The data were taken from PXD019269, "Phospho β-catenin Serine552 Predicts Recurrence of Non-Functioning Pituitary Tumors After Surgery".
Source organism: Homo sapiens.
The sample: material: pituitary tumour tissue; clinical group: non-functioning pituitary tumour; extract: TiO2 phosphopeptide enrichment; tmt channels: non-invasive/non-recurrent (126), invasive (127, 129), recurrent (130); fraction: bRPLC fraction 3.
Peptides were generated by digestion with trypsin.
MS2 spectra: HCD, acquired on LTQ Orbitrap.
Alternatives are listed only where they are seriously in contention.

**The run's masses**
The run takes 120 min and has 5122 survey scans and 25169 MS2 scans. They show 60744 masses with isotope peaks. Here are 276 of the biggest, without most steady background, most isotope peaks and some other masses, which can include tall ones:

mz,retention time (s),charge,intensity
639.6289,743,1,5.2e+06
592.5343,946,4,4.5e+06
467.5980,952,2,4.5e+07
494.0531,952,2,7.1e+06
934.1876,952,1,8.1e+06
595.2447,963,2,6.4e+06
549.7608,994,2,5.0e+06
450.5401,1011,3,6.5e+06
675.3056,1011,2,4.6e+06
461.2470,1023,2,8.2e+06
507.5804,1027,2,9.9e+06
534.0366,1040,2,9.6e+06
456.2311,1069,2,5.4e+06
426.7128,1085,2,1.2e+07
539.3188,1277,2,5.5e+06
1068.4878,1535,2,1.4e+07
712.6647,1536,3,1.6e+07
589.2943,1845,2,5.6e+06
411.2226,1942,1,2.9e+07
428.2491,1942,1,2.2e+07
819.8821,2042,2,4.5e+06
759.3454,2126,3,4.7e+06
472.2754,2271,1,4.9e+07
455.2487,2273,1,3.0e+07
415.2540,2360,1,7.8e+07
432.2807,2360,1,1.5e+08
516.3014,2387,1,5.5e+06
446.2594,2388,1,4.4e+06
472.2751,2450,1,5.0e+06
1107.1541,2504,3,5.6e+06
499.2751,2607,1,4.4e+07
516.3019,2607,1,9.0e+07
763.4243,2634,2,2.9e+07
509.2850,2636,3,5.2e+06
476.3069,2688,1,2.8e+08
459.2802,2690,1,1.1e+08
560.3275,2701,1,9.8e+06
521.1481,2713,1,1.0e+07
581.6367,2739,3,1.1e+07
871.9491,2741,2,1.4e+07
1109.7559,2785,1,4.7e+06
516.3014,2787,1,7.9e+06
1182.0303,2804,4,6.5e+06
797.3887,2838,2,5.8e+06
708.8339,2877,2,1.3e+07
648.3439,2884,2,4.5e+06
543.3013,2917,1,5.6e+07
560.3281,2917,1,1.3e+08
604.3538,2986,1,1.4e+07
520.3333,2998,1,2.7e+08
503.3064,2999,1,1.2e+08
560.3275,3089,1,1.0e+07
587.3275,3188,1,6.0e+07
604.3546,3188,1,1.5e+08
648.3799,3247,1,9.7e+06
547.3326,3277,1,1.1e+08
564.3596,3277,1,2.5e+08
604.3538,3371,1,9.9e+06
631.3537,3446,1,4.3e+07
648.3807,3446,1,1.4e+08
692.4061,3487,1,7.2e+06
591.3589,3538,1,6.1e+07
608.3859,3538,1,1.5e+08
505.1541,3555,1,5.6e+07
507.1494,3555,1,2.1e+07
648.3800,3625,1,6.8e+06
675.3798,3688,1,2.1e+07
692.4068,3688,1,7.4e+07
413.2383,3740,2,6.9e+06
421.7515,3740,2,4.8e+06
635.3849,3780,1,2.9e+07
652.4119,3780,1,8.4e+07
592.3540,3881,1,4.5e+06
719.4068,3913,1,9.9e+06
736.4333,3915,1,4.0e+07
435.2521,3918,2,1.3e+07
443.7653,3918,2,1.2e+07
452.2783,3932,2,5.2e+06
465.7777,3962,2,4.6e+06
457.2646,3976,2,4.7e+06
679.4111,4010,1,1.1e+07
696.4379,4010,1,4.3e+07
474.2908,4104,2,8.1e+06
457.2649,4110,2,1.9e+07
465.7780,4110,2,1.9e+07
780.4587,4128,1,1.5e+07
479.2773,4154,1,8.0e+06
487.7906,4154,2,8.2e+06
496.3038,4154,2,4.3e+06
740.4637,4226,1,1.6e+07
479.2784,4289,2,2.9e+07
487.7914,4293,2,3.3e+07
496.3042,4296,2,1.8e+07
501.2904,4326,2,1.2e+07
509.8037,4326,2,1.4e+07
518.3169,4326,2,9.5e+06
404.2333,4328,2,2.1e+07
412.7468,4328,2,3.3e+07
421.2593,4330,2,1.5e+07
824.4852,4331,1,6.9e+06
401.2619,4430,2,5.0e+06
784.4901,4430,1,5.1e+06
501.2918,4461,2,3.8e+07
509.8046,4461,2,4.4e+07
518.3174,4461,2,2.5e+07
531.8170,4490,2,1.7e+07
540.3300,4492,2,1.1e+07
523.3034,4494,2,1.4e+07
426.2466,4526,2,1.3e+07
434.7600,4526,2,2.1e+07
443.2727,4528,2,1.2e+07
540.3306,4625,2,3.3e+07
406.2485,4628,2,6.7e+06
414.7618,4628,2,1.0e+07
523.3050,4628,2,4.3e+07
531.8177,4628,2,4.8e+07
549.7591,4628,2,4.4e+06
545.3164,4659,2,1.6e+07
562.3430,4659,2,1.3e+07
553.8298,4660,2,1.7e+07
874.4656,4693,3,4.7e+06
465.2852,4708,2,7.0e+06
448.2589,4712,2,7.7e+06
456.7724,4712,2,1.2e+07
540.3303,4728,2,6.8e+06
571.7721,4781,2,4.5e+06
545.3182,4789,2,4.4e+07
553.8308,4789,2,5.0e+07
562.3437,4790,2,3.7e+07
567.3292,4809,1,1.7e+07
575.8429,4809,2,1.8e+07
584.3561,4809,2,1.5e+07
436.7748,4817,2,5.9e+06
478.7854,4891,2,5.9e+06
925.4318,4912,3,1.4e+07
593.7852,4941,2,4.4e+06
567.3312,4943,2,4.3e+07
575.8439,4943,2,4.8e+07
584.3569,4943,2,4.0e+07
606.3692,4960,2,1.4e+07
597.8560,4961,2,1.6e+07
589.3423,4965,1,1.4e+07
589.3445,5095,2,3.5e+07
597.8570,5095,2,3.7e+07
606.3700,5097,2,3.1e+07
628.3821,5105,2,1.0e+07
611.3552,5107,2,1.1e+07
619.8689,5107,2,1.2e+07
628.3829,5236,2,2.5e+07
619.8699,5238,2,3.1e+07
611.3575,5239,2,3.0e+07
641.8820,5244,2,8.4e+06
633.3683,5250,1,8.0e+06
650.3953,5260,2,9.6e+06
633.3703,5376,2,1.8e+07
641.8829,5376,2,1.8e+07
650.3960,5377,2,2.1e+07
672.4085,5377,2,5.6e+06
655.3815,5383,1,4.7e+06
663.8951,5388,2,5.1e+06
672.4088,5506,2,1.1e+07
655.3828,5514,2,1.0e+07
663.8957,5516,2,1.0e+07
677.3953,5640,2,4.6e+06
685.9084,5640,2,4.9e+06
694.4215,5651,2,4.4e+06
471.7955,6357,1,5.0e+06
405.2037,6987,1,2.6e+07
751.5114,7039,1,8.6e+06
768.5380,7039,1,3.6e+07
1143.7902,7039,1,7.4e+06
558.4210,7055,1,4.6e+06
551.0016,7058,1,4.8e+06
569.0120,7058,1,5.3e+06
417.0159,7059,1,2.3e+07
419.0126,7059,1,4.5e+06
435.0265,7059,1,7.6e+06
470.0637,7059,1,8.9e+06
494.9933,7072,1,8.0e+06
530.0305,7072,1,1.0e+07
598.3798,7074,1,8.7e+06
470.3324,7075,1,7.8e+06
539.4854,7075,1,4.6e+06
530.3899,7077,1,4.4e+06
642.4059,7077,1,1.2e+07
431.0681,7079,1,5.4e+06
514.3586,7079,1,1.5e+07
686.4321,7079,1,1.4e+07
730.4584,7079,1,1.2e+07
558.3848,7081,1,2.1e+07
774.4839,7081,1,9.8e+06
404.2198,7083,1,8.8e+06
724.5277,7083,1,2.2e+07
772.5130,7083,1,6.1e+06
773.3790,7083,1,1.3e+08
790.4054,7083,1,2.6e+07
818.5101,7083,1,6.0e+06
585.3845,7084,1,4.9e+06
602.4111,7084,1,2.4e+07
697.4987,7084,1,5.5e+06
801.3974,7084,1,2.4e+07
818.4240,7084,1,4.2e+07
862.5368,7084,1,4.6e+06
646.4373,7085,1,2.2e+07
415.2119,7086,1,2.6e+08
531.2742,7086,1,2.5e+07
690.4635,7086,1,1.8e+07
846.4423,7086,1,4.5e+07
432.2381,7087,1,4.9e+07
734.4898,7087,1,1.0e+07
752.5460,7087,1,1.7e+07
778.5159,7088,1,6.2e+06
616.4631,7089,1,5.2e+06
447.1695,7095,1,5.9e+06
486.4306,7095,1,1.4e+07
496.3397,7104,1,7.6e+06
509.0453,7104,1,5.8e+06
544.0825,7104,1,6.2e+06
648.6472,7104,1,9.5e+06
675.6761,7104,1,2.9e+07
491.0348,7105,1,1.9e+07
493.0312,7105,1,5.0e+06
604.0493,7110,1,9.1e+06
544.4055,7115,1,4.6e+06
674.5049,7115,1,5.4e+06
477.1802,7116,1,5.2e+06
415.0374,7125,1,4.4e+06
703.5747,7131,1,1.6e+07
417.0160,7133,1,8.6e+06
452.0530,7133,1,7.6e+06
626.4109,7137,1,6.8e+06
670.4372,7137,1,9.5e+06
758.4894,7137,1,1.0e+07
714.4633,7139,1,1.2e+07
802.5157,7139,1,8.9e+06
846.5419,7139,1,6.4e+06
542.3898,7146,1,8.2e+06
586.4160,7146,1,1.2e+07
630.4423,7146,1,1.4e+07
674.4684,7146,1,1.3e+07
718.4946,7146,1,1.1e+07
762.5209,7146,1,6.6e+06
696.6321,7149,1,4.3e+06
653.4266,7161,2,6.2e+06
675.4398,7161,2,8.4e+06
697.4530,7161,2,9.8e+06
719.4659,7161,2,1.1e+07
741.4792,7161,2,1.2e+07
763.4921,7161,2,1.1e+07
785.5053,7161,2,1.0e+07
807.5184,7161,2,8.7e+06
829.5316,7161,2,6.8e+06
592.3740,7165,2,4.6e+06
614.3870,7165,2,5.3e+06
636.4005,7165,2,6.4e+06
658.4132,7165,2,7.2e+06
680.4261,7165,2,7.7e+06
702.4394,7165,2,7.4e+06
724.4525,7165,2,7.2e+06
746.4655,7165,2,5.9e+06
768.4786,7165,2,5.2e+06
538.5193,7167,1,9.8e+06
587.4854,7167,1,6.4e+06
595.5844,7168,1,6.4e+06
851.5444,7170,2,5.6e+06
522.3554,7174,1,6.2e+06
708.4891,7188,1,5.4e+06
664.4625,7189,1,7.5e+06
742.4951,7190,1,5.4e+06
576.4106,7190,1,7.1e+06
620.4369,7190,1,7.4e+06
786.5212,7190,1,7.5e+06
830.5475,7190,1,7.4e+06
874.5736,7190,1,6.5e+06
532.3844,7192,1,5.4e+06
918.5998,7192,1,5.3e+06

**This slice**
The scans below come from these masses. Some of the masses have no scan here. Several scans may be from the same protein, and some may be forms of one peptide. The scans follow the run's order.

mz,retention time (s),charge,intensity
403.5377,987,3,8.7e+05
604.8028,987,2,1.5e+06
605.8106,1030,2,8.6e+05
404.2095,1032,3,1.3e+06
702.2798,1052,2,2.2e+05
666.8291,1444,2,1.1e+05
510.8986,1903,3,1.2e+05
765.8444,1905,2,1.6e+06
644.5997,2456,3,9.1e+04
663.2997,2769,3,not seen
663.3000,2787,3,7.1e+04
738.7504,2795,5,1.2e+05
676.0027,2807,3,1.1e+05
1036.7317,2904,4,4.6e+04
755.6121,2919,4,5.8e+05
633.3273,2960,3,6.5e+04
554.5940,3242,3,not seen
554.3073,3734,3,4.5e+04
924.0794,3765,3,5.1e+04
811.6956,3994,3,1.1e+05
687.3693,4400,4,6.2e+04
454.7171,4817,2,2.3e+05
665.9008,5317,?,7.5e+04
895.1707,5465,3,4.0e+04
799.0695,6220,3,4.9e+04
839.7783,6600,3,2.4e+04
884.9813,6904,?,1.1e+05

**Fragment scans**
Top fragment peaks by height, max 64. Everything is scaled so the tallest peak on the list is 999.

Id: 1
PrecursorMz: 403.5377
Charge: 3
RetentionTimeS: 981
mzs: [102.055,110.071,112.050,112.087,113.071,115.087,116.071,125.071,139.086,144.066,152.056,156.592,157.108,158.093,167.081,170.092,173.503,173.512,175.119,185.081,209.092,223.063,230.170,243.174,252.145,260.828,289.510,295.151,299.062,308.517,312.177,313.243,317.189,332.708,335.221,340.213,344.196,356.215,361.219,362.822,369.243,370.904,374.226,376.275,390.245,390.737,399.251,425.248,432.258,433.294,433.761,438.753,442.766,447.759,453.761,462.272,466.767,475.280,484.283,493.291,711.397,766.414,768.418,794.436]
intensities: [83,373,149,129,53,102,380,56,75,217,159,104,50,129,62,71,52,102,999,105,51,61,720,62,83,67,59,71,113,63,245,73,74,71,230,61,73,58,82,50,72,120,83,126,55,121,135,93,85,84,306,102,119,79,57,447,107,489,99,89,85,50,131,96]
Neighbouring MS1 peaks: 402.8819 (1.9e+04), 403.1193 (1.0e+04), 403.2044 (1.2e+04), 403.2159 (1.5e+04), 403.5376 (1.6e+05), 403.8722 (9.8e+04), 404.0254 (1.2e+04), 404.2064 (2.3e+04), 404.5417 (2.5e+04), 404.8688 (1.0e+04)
Fragment annotation:
- 175.12: y1
- 312.18: y2
- 156.59: y2^2
- 335.22: y3^2
- 399.25: y4^2
- 144.07: b1
- 157.11: y1-H2O
- 158.09: y1-NH3
- 295.15: y2-NH3
- 390.74: y4-NH3^2
- 433.76: y5-H3PO4^2
- 484.28: y6-H3PO4^2
- 116.07: a1
- 110.07: imm. H
- 112.09: imm. R-NH3
- 230.17: whole tag
Likeliest peptide: [Acetyl]-TTS[Phospho]QK[TMT6plex]HR, fairly high, 85%; else [Acetyl]-TT[Phospho]SQK[TMT6plex]HR, very low, 10%
From: Barrier-to-autointegration factor (BANF1, O75531)

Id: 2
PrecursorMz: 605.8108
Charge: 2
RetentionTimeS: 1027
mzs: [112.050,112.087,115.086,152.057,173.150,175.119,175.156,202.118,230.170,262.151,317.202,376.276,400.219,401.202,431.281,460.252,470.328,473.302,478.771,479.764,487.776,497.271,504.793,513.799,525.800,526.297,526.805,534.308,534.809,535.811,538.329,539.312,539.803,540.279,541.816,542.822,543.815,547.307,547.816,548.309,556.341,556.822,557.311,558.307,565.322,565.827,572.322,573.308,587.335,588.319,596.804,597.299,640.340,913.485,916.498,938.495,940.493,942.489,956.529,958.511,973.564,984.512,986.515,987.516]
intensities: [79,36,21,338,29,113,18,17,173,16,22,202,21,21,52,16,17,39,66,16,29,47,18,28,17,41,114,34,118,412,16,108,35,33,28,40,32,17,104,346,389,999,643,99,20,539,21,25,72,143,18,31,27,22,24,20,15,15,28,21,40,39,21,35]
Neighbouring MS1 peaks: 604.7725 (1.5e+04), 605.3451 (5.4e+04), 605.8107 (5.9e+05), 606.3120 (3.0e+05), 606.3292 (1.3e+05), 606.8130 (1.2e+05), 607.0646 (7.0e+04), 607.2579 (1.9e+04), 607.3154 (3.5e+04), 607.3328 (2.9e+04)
Fragment annotation:
- 175.12: y1
- 262.15: y2
- 460.25: y4
- 317.20: b1
- 473.30: b2
- 540.28: y5-NH3
- 640.34: y6-H3PO4
- 556.34: b3-H3PO4
- 556.82: prec-H3PO4^2
- 596.80: prec-H2O^2
- 597.30: prec-NH3^2
- 112.09: imm. R-NH3
- 230.17: whole tag
Likeliest peptide: [TMT6plex]-SRT[Phospho]PPTSR, high, 99%
From: Serine/arginine repetitive matrix protein 2 (SRRM2, Q9UQ35)

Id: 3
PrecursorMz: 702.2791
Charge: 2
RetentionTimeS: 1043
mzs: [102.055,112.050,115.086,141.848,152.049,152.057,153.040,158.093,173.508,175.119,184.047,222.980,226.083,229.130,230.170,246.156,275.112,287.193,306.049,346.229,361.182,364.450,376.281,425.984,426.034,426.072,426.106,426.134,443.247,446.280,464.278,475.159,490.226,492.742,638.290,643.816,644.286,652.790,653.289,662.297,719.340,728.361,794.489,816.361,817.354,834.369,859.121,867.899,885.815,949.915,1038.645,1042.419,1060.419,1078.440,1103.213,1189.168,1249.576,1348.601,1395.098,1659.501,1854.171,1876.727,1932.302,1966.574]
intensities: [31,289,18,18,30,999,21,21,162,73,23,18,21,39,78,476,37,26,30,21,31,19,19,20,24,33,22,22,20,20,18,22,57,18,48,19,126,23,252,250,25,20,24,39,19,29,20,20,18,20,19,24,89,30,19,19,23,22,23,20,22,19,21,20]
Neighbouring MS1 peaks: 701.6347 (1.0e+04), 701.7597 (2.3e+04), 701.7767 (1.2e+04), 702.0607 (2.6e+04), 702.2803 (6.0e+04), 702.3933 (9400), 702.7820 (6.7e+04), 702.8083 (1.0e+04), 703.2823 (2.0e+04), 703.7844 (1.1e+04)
Fragment annotation:
- 175.12: y1
- 246.16: y2
- 361.18: y3
- 490.23: y4
- 287.19: b1
- 158.09: y1-NH3
- 229.13: y2-NH3
- 443.25: b3-H3PO4
- 816.36: b6-H3PO4
- 1060.42: b8-H3PO4
- 346.23: a2
- 653.29: prec-H3PO4^2
- 102.06: imm. E
- 230.17: whole tag
Likeliest peptide: [TMT6plex]-GSS[Phospho]EEDEDAR, medium, 65%; else [TMT6plex]-GS[Phospho]SEEDEDAR, very low, 35%
From: LEM domain-containing protein 2 (LEMD2, Q8NC56)

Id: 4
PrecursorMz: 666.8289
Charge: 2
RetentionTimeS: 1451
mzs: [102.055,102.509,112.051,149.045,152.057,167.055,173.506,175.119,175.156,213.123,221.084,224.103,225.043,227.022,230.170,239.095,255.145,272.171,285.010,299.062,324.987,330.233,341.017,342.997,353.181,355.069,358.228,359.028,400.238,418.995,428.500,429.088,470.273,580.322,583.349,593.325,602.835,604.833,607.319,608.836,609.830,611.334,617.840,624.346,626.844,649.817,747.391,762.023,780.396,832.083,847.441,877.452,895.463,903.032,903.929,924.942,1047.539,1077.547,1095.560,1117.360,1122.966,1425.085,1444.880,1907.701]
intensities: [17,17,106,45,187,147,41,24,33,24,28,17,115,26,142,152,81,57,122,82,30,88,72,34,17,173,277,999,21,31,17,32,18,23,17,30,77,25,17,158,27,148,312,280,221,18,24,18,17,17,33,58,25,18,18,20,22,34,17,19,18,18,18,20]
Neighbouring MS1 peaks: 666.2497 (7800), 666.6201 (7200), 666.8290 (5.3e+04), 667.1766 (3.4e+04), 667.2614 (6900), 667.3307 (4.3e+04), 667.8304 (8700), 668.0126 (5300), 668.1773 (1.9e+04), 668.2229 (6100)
Fragment annotation:
- 175.12: y1
- 272.17: y2
- 470.27: y4
- 624.35: y6
- 358.23: b1
- 255.15: y2-NH3
- 607.32: y6-NH3
- 780.40: y8-H3PO4
- 877.45: y9-H3PO4
- 611.33: b4-H3PO4
- 330.23: a1
- 617.84: prec-H3PO4^2
- 353.18: internal PGPT
- 230.17: whole tag
Likeliest peptide: [TMT6plex]-QPSS[Phospho]PGPTPR, medium, 75%; else [TMT6plex]-QPS[Phospho]SPGPTPR, very low, 20%
From: Alpha-1-syntrophin (SNTA1, Q13424)

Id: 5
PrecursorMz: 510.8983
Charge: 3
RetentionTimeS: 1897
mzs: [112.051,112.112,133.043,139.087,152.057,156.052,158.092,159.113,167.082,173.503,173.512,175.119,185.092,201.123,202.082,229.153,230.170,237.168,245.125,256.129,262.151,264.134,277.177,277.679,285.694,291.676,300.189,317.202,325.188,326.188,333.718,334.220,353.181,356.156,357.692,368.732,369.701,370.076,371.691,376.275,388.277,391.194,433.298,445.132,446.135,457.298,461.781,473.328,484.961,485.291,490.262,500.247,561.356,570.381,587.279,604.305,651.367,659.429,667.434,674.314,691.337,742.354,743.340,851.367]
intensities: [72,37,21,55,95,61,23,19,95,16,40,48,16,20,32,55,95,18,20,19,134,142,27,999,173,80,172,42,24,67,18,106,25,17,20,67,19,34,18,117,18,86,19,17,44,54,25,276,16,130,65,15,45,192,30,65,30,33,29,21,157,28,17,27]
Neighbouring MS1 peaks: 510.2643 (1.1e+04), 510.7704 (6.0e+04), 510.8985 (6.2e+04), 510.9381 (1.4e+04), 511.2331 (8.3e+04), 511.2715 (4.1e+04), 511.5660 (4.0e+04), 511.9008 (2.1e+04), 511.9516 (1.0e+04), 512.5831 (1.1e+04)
Fragment annotation:
- 175.12: y1
- 262.15: y2
- 391.19: y3
- 490.26: y4
- 604.31: y5
- 691.34: y6
- 851.37: y7
- 317.20: b1
- 158.09: y1-NH3
- 245.13: y2-NH3
- 587.28: y5-NH3
- 674.31: y6-NH3
- 485.29: b3-H3PO4
- 388.28: a2
- 133.04: imm. C(cam)
- 230.17: whole tag
Likeliest peptide: [TMT6plex]-SVS[Phospho]PC[Carbamidomethyl]SNVESR, high, 99%
From: Serine/arginine repetitive matrix protein 2 (SRRM2, Q9UQ35)

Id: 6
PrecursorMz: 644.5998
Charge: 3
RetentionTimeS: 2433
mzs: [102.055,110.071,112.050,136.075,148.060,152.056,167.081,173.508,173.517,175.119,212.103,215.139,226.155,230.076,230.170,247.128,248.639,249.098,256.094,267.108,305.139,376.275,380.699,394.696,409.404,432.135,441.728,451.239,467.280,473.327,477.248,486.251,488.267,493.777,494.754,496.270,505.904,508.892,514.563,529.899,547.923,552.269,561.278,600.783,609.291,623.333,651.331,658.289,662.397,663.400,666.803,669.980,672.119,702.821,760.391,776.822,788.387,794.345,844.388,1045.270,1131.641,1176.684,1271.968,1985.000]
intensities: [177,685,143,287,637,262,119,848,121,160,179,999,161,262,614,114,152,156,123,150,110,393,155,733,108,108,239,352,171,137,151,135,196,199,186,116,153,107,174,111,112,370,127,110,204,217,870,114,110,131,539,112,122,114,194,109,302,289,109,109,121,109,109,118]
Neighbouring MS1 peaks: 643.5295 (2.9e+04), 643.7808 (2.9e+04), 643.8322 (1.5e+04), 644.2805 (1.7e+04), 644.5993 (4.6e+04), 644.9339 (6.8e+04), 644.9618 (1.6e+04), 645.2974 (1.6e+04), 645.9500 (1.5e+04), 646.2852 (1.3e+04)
Fragment annotation:
- 148.06: y1
- 247.13: y2
- 488.27: b3
- 651.33: b4
- 788.39: b5
- 394.70: b5^2
- 451.24: b6^2
- 494.75: b7^2
- 552.27: b8^2
- 609.29: b9^2
- 666.80: b10^2
- 600.78: b9-NH3^2
- 658.29: b10-NH3^2
- 776.82: b12-H2O^2
- 794.35: b13-H3PO4^2
- 623.33: a4
- 760.39: a5
- 230.08: internal DN
- 432.14: internal SDND
- 102.06: imm. E
- 110.07: imm. H
- 136.08: imm. Y
- 230.17: whole tag
Likeliest peptide: [TMT6plex]-GSNYHLSDNDAS[Phospho]DVE, high, 99%
From: Proton myo-inositol cotransporter (SLC2A13, Q96QE2)

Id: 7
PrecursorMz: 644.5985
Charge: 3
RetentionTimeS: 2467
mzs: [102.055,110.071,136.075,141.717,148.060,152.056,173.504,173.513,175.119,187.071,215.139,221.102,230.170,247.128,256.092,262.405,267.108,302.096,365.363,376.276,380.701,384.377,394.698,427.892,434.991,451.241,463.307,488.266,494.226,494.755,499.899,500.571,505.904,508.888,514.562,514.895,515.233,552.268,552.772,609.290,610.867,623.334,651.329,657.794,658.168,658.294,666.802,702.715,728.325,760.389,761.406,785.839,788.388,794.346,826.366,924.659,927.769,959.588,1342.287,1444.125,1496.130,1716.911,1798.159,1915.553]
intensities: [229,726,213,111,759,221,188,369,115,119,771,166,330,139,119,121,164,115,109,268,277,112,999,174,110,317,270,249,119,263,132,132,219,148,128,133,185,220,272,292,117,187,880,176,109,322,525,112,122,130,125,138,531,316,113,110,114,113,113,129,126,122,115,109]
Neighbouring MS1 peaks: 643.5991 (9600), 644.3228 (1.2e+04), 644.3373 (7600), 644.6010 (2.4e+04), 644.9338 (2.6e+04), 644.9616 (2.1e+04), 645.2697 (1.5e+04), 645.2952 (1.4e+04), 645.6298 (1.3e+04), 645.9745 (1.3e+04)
The same precursor as scan 6. Shared peaks include scan 6's b5^2, b6^2, b7^2, b8^2, b9^2, b10^2, y1 and y2.
Fragment annotation:
- 148.06: y1
- 247.13: y2
- 488.27: b3
- 651.33: b4
- 788.39: b5
- 394.70: b5^2
- 451.24: b6^2
- 494.76: b7^2
- 552.27: b8^2
- 609.29: b9^2
- 666.80: b10^2
- 657.79: b10-H2O^2
- 658.29: b10-NH3^2
- 794.35: b13-H3PO4^2
- 623.33: a4
- 760.39: a5
- 187.07: internal DA
- 102.06: imm. E
- 110.07: imm. H
- 136.08: imm. Y
- 230.17: whole tag
- 552.77: b8^2 iso1
Likeliest peptide: [TMT6plex]-GSNYHLSDNDAS[Phospho]DVE, high, 99%
From: Proton myo-inositol cotransporter (SLC2A13, Q96QE2)

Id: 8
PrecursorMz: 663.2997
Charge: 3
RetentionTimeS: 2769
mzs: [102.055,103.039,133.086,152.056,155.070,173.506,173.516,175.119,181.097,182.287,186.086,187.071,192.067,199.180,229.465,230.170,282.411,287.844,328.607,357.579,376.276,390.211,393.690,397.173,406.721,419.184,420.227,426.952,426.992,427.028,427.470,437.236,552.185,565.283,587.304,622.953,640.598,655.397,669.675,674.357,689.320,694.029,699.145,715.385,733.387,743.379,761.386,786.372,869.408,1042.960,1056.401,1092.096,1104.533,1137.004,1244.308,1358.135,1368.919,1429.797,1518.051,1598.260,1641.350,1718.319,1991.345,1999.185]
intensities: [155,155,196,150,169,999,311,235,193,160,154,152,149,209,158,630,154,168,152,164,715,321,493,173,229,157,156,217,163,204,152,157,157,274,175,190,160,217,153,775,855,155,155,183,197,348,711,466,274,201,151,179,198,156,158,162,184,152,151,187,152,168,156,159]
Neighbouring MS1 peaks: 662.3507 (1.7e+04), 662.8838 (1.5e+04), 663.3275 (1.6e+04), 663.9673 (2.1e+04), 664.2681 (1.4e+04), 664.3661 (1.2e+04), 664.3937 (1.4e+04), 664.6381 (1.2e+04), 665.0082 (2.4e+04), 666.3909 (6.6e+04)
Fragment annotation:
- 175.12: y1
- 390.21: y3
- 689.32: y6
- 786.37: y7
- 393.69: y7^2
- 674.36: b4
- 761.39: b5
- 869.41: y8-H3PO4
- 743.38: b5-H2O
- 1104.53: b8-H3PO4
- 733.39: a5
- 397.17: internal PPSD
- 102.06: imm. E
- 230.17: whole tag
Likeliest peptide: [TMT6plex]-SLEDSPYT[Phospho]PPSDSQR, fairly high, 90%; else [TMT6plex]-SLEDSPY[Phospho]TPPSDSQR, very low, 10%
From: WD repeat-containing protein 17 (WDR17, Q8IZU2)

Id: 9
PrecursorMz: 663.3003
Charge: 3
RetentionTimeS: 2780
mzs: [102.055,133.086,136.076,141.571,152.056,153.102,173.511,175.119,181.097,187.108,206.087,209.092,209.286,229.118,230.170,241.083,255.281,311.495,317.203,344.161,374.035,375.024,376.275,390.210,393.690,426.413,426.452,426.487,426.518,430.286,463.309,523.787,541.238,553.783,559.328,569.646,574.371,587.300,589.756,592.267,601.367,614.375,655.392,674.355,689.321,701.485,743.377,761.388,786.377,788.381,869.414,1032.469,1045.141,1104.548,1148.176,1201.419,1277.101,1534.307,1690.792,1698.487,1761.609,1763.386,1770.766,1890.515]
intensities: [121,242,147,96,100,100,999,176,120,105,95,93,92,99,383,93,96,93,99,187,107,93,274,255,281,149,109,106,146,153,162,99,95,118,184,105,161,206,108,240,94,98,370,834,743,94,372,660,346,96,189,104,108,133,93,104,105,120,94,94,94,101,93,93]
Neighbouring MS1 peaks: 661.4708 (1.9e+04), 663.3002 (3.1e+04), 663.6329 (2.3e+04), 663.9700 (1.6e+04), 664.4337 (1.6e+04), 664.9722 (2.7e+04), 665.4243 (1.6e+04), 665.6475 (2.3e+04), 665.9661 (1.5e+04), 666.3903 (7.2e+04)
The same precursor as scan 8 and at about the same time. Shared peaks include scan 8's b4, b5, y1, y3, y6, y7 and y7^2.
Fragment annotation:
- 175.12: y1
- 390.21: y3
- 592.27: y5
- 689.32: y6
- 786.38: y7
- 393.69: y7^2
- 317.20: b1
- 430.29: b2
- 559.33: b3
- 674.36: b4
- 761.39: b5
- 869.41: y8-H3PO4
- 1032.47: y9-H3PO4
- 743.38: b5-H2O
- 1104.55: b8-H3PO4
- 102.06: imm. E
- 136.08: imm. Y
- 230.17: whole tag
Likeliest peptide: [TMT6plex]-SLEDSPYT[Phospho]PPSDSQR, high, 99%
From: WD repeat-containing protein 17 (WDR17, Q8IZU2)

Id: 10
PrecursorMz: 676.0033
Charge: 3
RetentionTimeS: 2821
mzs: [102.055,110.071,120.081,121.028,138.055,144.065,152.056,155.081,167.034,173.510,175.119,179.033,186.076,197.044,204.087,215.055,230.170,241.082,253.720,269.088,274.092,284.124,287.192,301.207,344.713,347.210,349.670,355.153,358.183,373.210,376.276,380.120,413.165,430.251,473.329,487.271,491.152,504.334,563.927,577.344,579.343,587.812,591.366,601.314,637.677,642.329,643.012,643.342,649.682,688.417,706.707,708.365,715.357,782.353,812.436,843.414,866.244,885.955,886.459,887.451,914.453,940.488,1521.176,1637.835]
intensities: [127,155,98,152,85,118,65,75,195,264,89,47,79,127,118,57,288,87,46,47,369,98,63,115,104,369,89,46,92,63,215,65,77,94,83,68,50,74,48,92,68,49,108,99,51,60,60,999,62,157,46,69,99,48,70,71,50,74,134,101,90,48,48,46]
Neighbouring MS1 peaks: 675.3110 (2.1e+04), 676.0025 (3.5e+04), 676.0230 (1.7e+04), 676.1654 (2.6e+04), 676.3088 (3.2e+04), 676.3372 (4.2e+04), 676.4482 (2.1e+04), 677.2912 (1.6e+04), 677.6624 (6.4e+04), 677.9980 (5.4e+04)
Fragment annotation:
- 175.12: y1
- 347.21: y6^2
- 287.19: b1
- 642.33: b4
- 812.44: b6
- 940.49: b8
- 579.34: y5-NH3
- 708.37: y14-H3PO4^2
- 643.34: prec-H3PO4^3
- 284.12: internal GPE
- 491.15: internal PES[Phospho]P
- 102.06: imm. E
- 230.17: whole tag
Likeliest peptide: [TMT6plex]-GPEELGAGPES[Phospho]PPRAPR, fairly high, 90%
From: BEN domain-containing protein 5 (BEND5, Q7L4P6)

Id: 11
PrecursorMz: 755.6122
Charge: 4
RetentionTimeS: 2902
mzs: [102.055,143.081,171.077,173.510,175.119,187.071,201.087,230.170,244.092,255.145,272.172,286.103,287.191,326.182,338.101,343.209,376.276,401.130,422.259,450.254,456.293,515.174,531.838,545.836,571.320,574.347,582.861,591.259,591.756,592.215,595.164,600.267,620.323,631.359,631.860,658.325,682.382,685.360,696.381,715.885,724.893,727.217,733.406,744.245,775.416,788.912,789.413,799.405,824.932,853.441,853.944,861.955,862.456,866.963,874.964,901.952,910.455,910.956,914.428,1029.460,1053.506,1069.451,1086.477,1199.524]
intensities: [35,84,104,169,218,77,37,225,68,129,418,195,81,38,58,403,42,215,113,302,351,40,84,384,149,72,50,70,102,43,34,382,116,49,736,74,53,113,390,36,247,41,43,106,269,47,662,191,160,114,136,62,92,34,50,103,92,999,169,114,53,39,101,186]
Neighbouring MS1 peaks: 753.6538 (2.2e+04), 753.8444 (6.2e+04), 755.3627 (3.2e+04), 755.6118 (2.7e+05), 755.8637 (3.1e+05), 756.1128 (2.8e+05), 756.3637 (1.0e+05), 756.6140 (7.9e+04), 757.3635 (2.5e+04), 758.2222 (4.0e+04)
Fragment annotation:
- 175.12: y1
- 272.17: y2
- 343.21: y3
- 456.29: y4
- 571.32: y5
- 685.36: y6
- 799.41: y7
- 914.43: y8
- 1029.46: y9
- 1086.48: y10
- 1199.52: y11
- 600.27: y11^2
- 287.19: b1
- 450.25: b2
- 620.32: b4
- 733.41: b5
- 545.84: b6^2
- 574.35: b7^2
- 631.86: b8^2
- 696.38: b9^2
- 724.89: b10^2
- 789.41: b11^2
- 824.93: b12^2
- 853.44: b13^2
- 910.96: b14^2
- 1053.51: b17^2
- 255.15: y2-NH3
- 326.18: y3-NH3
- 1069.45: y10-NH3
- 591.26: y11-H2O^2
- 591.76: y11-NH3^2
- 715.89: b10-H2O^2
- 901.95: b14-H2O^2
- 422.26: a2
- 143.08: internal P[Oxidation]G-CO
- 171.08: internal P[Oxidation]G
- 187.07: internal EG
- 201.09: internal EA
- 244.09: internal AGD
- 286.10: internal GDP[Oxidation]
- 401.13: internal DP[Oxidation]GD
- 515.17: internal P[Oxidation]GDDN
- 102.06: imm. E
- 230.17: whole tag
- 853.94: b13^2 iso1
Likeliest peptide: [TMT6plex]-GYP[Oxidation]GLK[TMT6plex]GDEGEAGDP[Oxidation]GDDNNDIAPR, medium, 75%
From: Collagen alpha-1(VI) chain (COL6A1, P12109), if the peptide is right

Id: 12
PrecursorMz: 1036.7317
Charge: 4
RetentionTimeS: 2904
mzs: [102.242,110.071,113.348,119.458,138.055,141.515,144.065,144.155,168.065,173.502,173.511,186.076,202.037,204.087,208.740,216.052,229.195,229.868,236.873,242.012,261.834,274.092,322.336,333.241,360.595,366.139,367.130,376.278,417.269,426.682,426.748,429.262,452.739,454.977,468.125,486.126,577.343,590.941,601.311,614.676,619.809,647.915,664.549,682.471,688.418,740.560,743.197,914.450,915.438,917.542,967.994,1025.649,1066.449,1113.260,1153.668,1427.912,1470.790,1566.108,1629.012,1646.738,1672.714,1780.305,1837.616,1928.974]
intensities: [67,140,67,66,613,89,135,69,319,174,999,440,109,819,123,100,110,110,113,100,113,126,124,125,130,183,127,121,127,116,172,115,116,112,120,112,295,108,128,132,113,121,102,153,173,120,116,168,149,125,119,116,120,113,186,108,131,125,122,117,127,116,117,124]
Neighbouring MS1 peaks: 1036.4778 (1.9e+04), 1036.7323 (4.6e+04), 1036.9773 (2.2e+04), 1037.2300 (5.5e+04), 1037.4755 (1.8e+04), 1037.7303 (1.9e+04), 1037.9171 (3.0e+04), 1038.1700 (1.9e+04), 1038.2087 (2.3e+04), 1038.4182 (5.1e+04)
Fragment annotation: none made
Likeliest peptide: no reliable match

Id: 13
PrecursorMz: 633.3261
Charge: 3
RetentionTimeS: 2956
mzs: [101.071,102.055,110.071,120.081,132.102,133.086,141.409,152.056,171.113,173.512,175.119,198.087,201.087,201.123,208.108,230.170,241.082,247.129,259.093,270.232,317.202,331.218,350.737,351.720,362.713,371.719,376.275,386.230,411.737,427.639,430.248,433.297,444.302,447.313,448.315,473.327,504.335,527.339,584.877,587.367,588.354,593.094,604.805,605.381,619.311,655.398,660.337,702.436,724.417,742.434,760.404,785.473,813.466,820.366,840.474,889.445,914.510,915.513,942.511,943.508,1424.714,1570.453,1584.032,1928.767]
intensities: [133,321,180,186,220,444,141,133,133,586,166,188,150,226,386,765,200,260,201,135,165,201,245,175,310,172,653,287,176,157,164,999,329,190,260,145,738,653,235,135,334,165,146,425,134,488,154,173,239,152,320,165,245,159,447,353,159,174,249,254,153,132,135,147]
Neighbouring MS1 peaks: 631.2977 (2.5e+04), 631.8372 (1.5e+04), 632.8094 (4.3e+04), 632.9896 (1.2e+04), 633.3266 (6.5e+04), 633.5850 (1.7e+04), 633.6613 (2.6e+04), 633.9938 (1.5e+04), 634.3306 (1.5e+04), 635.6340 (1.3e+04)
Fragment annotation:
- 376.28: y1
- 433.30: y2
- 504.34: y3
- 605.38: y4
- 702.44: y5
- 351.72: y5^2
- 317.20: b1
- 527.34: b3
- 655.40: b4
- 742.43: b5
- 813.47: b6
- 942.51: b7
- 587.37: y4-H2O
- 588.35: y4-NH3
- 386.23: y6-H3PO4^2
- 724.42: b5-H2O
- 1424.71: b13-H3PO4
- 785.47: a6
- 914.51: a7
- 101.07: imm. Q
- 102.06: imm. E
- 230.17: whole tag
- 915.51: a7 iso1
- 943.51: b7 iso1
Likeliest peptide: [TMT6plex]-SPLQSAESS[Phospho]PTAGK[TMT6plex], fairly high, 85%; else [TMT6plex]-SPLQSAES[Phospho]SPTAGK[TMT6plex], very low, 15%
From: Testis-expressed protein 2 (TEX2, Q8IWB9)

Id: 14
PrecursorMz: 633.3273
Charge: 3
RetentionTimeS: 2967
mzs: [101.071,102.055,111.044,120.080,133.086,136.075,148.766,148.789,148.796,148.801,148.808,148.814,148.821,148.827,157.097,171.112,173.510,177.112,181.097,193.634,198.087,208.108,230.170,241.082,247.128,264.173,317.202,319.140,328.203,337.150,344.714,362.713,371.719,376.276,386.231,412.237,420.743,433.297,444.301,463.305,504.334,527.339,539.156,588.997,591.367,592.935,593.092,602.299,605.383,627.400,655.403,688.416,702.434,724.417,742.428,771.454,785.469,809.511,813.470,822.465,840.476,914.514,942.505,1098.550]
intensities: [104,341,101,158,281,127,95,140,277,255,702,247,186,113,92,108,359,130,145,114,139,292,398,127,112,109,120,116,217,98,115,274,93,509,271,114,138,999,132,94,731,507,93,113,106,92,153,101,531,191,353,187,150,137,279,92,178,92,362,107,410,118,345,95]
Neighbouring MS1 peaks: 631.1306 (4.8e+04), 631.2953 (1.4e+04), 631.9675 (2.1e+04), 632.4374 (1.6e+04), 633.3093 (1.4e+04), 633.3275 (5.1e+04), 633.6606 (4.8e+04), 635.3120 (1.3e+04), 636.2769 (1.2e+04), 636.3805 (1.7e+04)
Same precursor as scan 13 and at about the same time. Shared peaks include scan 13's b5, b6, b7, y1, y2, y3, y4 and y5.
Fragment annotation:
- 376.28: y1
- 433.30: y2
- 504.33: y3
- 605.38: y4
- 702.43: y5
- 317.20: b1
- 527.34: b3
- 655.40: b4
- 742.43: b5
- 813.47: b6
- 942.51: b7
- 771.45: y6-H3PO4
- 386.23: y6-H3PO4^2
- 724.42: b5-H2O
- 627.40: a4
- 785.47: a6
- 914.51: a7
- 101.07: imm. Q
- 102.06: imm. E
- 230.17: whole tag
Likeliest peptide: [TMT6plex]-SPLQSAESS[Phospho]PTAGK[TMT6plex], fairly high, 95%
From: Testis-expressed protein 2 (TEX2, Q8IWB9)

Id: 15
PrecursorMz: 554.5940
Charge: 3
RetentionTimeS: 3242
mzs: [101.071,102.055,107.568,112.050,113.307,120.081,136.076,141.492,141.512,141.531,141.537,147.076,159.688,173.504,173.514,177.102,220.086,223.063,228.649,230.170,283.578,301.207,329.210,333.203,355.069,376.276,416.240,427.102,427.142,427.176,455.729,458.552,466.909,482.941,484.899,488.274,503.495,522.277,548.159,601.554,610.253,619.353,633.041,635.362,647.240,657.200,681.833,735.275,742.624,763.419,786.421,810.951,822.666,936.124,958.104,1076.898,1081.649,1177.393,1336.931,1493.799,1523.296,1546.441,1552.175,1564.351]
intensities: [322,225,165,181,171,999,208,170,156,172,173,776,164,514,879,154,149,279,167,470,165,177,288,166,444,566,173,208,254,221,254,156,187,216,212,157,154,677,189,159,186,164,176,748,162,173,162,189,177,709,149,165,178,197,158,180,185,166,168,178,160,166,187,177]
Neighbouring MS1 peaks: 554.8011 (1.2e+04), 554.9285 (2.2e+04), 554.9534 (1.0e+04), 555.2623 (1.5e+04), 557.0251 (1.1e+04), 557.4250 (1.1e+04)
Fragment annotation: none made
Likeliest peptide: no peptide assigned

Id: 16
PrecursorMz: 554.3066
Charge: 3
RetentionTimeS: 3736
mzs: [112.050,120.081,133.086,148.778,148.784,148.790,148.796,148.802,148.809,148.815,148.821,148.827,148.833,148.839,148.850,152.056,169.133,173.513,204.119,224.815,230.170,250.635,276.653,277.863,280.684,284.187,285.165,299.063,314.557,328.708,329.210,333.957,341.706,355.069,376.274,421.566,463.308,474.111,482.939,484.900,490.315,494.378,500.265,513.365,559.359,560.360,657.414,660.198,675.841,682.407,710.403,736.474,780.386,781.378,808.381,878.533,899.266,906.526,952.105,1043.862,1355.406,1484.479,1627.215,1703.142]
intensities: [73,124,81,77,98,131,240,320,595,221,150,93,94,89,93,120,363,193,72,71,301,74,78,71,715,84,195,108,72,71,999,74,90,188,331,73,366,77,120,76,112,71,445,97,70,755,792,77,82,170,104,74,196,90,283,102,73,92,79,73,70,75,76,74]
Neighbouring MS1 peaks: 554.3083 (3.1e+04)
Fragment annotation:
- 376.27: y1
- 463.31: y2
- 560.36: y3
- 280.68: y3^2
- 657.41: y4
- 329.21: y4^2
- 808.38: b5
- 500.27: b3-H3PO4
- 710.40: b5-H3PO4
- 906.53: b7-H3PO4
- 780.39: a5
- 230.17: whole tag
Likeliest peptide: [TMT6plex]-SNS[Phospho]PLPVPPSK[TMT6plex], fairly high, 85%; else [TMT6plex]-S[Phospho]NSPLPVPPSK[TMT6plex], very low, 10%
From: Serine/arginine-rich splicing factor 6 (SRSF6, Q13247)

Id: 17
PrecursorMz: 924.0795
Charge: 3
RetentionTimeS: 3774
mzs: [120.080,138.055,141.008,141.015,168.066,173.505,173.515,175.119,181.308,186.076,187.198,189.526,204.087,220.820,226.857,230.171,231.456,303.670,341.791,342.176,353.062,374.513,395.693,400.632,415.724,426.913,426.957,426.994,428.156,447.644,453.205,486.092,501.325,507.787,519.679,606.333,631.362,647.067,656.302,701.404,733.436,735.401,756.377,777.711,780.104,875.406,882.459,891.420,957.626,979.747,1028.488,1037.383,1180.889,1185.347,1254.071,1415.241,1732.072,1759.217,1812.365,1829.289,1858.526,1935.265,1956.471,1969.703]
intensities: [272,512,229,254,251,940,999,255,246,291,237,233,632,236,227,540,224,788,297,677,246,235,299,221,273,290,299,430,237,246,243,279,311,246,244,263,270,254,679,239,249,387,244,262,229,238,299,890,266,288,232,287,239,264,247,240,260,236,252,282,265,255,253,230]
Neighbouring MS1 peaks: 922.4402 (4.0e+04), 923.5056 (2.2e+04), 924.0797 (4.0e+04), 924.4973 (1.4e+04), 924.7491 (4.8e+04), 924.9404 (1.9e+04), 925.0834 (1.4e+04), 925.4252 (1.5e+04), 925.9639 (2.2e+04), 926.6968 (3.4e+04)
Fragment annotation:
- 175.12: y1
- 606.33: y5
- 303.67: y5^2
- 501.33: b3
- 701.40: b5
- 395.69: y7-H3PO4^2
- 453.21: y8-H3PO4^2
- 656.30: y12-H3PO4^2
- 891.42: prec-H3PO4^3
- 120.08: imm. F
- 230.17: whole tag
Likeliest peptide: [TMT6plex]-SALEAESESLDSFTADS[Phospho]DSTSRR, medium, 80%
From: Synaptotagmin-like protein 4 (SYTL4, Q96C24), if the peptide is right

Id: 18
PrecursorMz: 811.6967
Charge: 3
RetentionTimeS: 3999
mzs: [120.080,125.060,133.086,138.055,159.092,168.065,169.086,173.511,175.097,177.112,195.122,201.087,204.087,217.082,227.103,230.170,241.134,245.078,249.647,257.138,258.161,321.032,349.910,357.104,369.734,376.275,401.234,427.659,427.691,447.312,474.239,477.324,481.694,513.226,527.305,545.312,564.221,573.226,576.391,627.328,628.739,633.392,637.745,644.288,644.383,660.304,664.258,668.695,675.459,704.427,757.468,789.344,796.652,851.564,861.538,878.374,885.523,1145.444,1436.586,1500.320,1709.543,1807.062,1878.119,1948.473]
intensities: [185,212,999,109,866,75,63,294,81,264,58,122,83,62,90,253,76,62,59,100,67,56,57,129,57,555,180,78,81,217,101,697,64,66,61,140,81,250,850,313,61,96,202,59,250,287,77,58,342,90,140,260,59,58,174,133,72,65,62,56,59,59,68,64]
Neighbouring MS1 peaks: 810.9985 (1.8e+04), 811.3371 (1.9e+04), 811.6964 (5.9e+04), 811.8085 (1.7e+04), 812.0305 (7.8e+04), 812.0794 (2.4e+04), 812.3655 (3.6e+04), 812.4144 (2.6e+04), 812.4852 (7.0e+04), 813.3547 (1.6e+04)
Fragment annotation:
- 376.28: y1
- 477.32: y2
- 576.39: y3
- 675.46: y4
- 861.54: y5
- 474.24: b2
- 660.30: b4
- 789.34: b5
- 1145.44: b9-H3PO4
- 159.09: imm. W
- 230.17: whole tag
Likeliest peptide: [TMT6plex]-EDGEEGS[Phospho]DDEAEWVVTK[TMT6plex], high, 99%
From: EH domain-containing protein 2 (EHD2, Q9NZN4)

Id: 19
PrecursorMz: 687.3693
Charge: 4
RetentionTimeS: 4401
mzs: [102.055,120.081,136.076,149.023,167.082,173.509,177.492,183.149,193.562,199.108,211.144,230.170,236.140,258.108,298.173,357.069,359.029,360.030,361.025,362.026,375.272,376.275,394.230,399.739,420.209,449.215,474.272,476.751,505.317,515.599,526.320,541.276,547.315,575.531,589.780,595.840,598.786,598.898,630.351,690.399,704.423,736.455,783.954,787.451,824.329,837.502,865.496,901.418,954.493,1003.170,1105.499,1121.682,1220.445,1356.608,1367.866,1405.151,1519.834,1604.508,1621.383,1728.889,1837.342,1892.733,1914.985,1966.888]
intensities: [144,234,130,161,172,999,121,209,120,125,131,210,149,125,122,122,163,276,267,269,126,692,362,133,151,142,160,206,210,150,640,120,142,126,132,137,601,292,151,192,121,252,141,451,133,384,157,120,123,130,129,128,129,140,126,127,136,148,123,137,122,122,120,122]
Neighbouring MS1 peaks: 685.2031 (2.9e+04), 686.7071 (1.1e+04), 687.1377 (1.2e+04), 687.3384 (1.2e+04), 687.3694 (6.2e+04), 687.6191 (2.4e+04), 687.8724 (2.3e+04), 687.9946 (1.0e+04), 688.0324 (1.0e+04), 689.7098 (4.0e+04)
Fragment annotation:
- 376.28: y1
- 505.32: y2
- 690.40: y4
- 787.45: y5
- 394.23: y5^2
- 526.32: b4
- 736.46: b6
- 837.50: b7
- 102.06: imm. E
- 230.17: whole tag
Likeliest peptide: [TMT6plex]-GPAAPLTPGPQS[Phospho]PPTPLAPGQEK[TMT6plex], low, 60%; else [TMT6plex]-GPAAPLTPGPQSPPT[Phospho]PLAPGQEK[TMT6plex], very low, 25%
From: Deformed epidermal autoregulatory factor 1 homolog (DEAF1, O75398)

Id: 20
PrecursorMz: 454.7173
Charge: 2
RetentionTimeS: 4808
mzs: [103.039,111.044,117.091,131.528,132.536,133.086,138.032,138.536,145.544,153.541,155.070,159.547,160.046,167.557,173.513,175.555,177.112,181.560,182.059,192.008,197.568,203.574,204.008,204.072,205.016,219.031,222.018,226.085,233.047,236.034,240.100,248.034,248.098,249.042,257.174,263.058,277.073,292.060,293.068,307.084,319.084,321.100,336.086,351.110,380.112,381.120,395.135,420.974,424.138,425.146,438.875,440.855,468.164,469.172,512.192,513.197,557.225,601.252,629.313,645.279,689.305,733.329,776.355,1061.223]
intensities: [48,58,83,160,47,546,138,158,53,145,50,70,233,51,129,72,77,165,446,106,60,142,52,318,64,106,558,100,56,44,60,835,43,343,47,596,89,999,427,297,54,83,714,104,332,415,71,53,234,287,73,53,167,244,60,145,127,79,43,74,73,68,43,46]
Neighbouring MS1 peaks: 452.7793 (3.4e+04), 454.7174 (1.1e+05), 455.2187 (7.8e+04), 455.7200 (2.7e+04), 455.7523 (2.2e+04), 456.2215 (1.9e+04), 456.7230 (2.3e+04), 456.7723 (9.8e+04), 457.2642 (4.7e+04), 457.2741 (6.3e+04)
Fragment annotation: none made
Likeliest peptide: no peptide assigned

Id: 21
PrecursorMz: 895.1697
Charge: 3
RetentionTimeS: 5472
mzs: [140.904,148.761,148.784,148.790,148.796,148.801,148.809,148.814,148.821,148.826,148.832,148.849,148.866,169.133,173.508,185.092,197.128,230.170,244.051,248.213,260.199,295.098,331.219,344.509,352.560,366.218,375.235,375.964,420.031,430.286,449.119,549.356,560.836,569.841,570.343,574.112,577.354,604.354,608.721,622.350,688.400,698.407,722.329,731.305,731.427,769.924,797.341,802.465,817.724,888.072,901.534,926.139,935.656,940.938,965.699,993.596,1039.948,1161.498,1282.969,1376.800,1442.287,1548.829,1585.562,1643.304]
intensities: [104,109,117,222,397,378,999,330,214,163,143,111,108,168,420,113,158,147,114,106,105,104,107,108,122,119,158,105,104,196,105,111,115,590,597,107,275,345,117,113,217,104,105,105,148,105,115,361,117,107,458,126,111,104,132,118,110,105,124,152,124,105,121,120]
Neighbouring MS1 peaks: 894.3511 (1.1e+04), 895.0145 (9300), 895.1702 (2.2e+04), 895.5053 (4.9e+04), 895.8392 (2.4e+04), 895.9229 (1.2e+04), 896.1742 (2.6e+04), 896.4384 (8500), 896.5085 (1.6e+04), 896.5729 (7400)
Fragment annotation:
- 375.24: y3
- 569.84: y8^2
- 331.22: b1
- 430.29: b2
- 577.35: b3
- 731.43: b5
- 802.47: b6
- 901.53: b7
- 560.84: y8-H2O^2
- 604.35: y9-H3PO4^2
- 688.40: y11-H3PO4^2
- 549.36: a3
- 570.34: internal PK[TMT6plex]D
- 230.17: whole tag
Likeliest peptide: [TMT6plex]-TVFPGAVPVLPAS[Phospho]PPPK[TMT6plex]DSLR, high, 99%
From: Epidermal growth factor receptor substrate 15-like 1 (EPS15L1, Q9UBC2)

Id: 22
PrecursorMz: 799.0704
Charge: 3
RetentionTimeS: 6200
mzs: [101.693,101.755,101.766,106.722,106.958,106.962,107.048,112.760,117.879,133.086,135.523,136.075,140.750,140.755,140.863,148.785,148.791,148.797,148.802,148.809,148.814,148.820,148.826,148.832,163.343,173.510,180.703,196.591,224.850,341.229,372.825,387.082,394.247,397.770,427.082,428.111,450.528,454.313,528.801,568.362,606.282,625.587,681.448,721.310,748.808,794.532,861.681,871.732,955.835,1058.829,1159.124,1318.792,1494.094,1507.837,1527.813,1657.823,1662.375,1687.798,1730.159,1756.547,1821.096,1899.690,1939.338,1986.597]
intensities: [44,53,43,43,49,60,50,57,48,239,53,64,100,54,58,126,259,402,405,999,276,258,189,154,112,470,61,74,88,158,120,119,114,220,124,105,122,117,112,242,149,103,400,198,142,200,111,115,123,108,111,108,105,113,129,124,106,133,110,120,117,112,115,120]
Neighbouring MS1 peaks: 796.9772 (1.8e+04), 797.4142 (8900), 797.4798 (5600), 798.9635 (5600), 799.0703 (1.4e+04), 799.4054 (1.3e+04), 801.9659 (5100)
Fragment annotation:
- 606.28: y5
- 721.31: y6
- 568.36: b4
- 681.45: b5
- 794.53: b6
Likeliest peptide: [TMT6plex]-APGIILLDEATS[Phospho]ALDTSNER, low, 60%; else [TMT6plex]-APGIILLDEAT[Phospho]SALDTSNER, very low, 30%
From: ATP-binding cassette sub-family B member 6 (ABCB6, Q9NP58)

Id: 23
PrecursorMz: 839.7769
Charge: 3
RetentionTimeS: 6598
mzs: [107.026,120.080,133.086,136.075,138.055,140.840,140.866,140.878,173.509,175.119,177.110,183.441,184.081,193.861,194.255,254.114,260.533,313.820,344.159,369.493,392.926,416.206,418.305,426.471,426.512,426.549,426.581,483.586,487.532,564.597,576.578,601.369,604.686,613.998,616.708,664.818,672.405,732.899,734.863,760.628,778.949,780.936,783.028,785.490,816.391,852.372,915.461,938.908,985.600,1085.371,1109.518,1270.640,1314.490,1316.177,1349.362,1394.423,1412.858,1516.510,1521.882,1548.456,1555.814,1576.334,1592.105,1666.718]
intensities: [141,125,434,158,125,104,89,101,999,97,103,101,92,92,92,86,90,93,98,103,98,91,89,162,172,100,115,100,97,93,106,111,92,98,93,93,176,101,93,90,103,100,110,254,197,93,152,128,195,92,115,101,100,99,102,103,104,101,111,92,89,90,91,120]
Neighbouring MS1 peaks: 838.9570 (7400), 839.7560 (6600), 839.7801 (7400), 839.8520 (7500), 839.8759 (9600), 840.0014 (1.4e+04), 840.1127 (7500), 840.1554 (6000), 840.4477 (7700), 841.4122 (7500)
Fragment annotation:
- 175.12: y1
- 601.37: y5
- 672.41: y6
- 785.49: y7
- 985.60: y9
- 816.39: b5
- 915.46: b6
Likeliest peptide: [TMT6plex]-VQDDEVGDGTTSVTVLAAELLR, fairly high, 90%
From: T-complex protein 1 subunit beta (CCT2, P78371)

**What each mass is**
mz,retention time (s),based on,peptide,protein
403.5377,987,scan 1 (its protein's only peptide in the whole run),[Acetyl]-TTS[Phospho]QK[TMT6plex]HR (site uncertain),BANF1 (rests on one peptide)
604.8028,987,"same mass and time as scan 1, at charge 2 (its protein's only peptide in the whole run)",[Acetyl]-TTS[Phospho]QK[TMT6plex]HR (site uncertain),BANF1 (rests on one peptide)
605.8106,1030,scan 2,[TMT6plex]-SRT[Phospho]PPTSR,SRRM2
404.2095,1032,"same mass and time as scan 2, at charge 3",[TMT6plex]-SRT[Phospho]PPTSR,SRRM2
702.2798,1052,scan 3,[TMT6plex]-GSS[Phospho]EEDEDAR (site uncertain),LEMD2
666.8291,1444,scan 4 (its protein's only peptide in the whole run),[TMT6plex]-QPSS[Phospho]PGPTPR (site uncertain),SNTA1 (rests on one peptide)
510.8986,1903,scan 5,[TMT6plex]-SVS[Phospho]PC[Carbamidomethyl]SNVESR,SRRM2
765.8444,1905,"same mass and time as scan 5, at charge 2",[TMT6plex]-SVS[Phospho]PC[Carbamidomethyl]SNVESR,SRRM2
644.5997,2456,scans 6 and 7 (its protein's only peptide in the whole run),[TMT6plex]-GSNYHLSDNDAS[Phospho]DVE,SLC2A13 (rests on one peptide)
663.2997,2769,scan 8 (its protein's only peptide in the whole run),[TMT6plex]-SLEDSPYT[Phospho]PPSDSQR (site uncertain),WDR17 (rests on one peptide)
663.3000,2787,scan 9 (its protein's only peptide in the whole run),[TMT6plex]-SLEDSPYT[Phospho]PPSDSQR,WDR17 (rests on one peptide)
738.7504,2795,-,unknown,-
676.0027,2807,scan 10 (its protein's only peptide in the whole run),[TMT6plex]-GPEELGAGPES[Phospho]PPRAPR,BEND5 (rests on one peptide)
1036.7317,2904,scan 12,unknown,-
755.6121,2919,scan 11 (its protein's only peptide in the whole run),[TMT6plex]-GYP[Oxidation]GLK[TMT6plex]GDEGEAGDP[Oxidation]GDDNNDIAPR (uncertain),"COL6A1, if the peptide is right (rests on one peptide)"
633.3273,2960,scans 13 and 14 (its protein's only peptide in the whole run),[TMT6plex]-SPLQSAESS[Phospho]PTAGK[TMT6plex],TEX2 (rests on one peptide)
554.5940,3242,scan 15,unknown,-
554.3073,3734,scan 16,[TMT6plex]-SNS[Phospho]PLPVPPSK[TMT6plex] (site uncertain),SRSF6
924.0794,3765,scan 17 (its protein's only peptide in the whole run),[TMT6plex]-SALEAESESLDSFTADS[Phospho]DSTSRR (uncertain),"SYTL4, if the peptide is right (rests on one peptide)"
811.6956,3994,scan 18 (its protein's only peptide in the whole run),[TMT6plex]-EDGEEGS[Phospho]DDEAEWVVTK[TMT6plex],EHD2 (rests on one peptide)
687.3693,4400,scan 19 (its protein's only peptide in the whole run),[TMT6plex]-GPAAPLTPGPQS[Phospho]PPTPLAPGQEK[TMT6plex] (site uncertain),DEAF1 (rests on one peptide)
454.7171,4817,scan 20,unknown,-
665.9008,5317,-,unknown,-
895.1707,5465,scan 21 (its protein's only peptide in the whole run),[TMT6plex]-TVFPGAVPVLPAS[Phospho]PPPK[TMT6plex]DSLR,EPS15L1 (rests on one peptide)
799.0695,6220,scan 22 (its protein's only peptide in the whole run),[TMT6plex]-APGIILLDEATS[Phospho]ALDTSNER (site uncertain),ABCB6 (rests on one peptide)
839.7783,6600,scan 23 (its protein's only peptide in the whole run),[TMT6plex]-VQDDEVGDGTTSVTVLAAELLR,CCT2 (rests on one peptide)
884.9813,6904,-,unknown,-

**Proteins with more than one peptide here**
- Scans 2 and 5: 2 peptides of Serine/arginine repetitive matrix protein 2 (SRRM2, Q9UQ35). These scans cover residues 952-962 and 1842-1849 of its 2752 residues.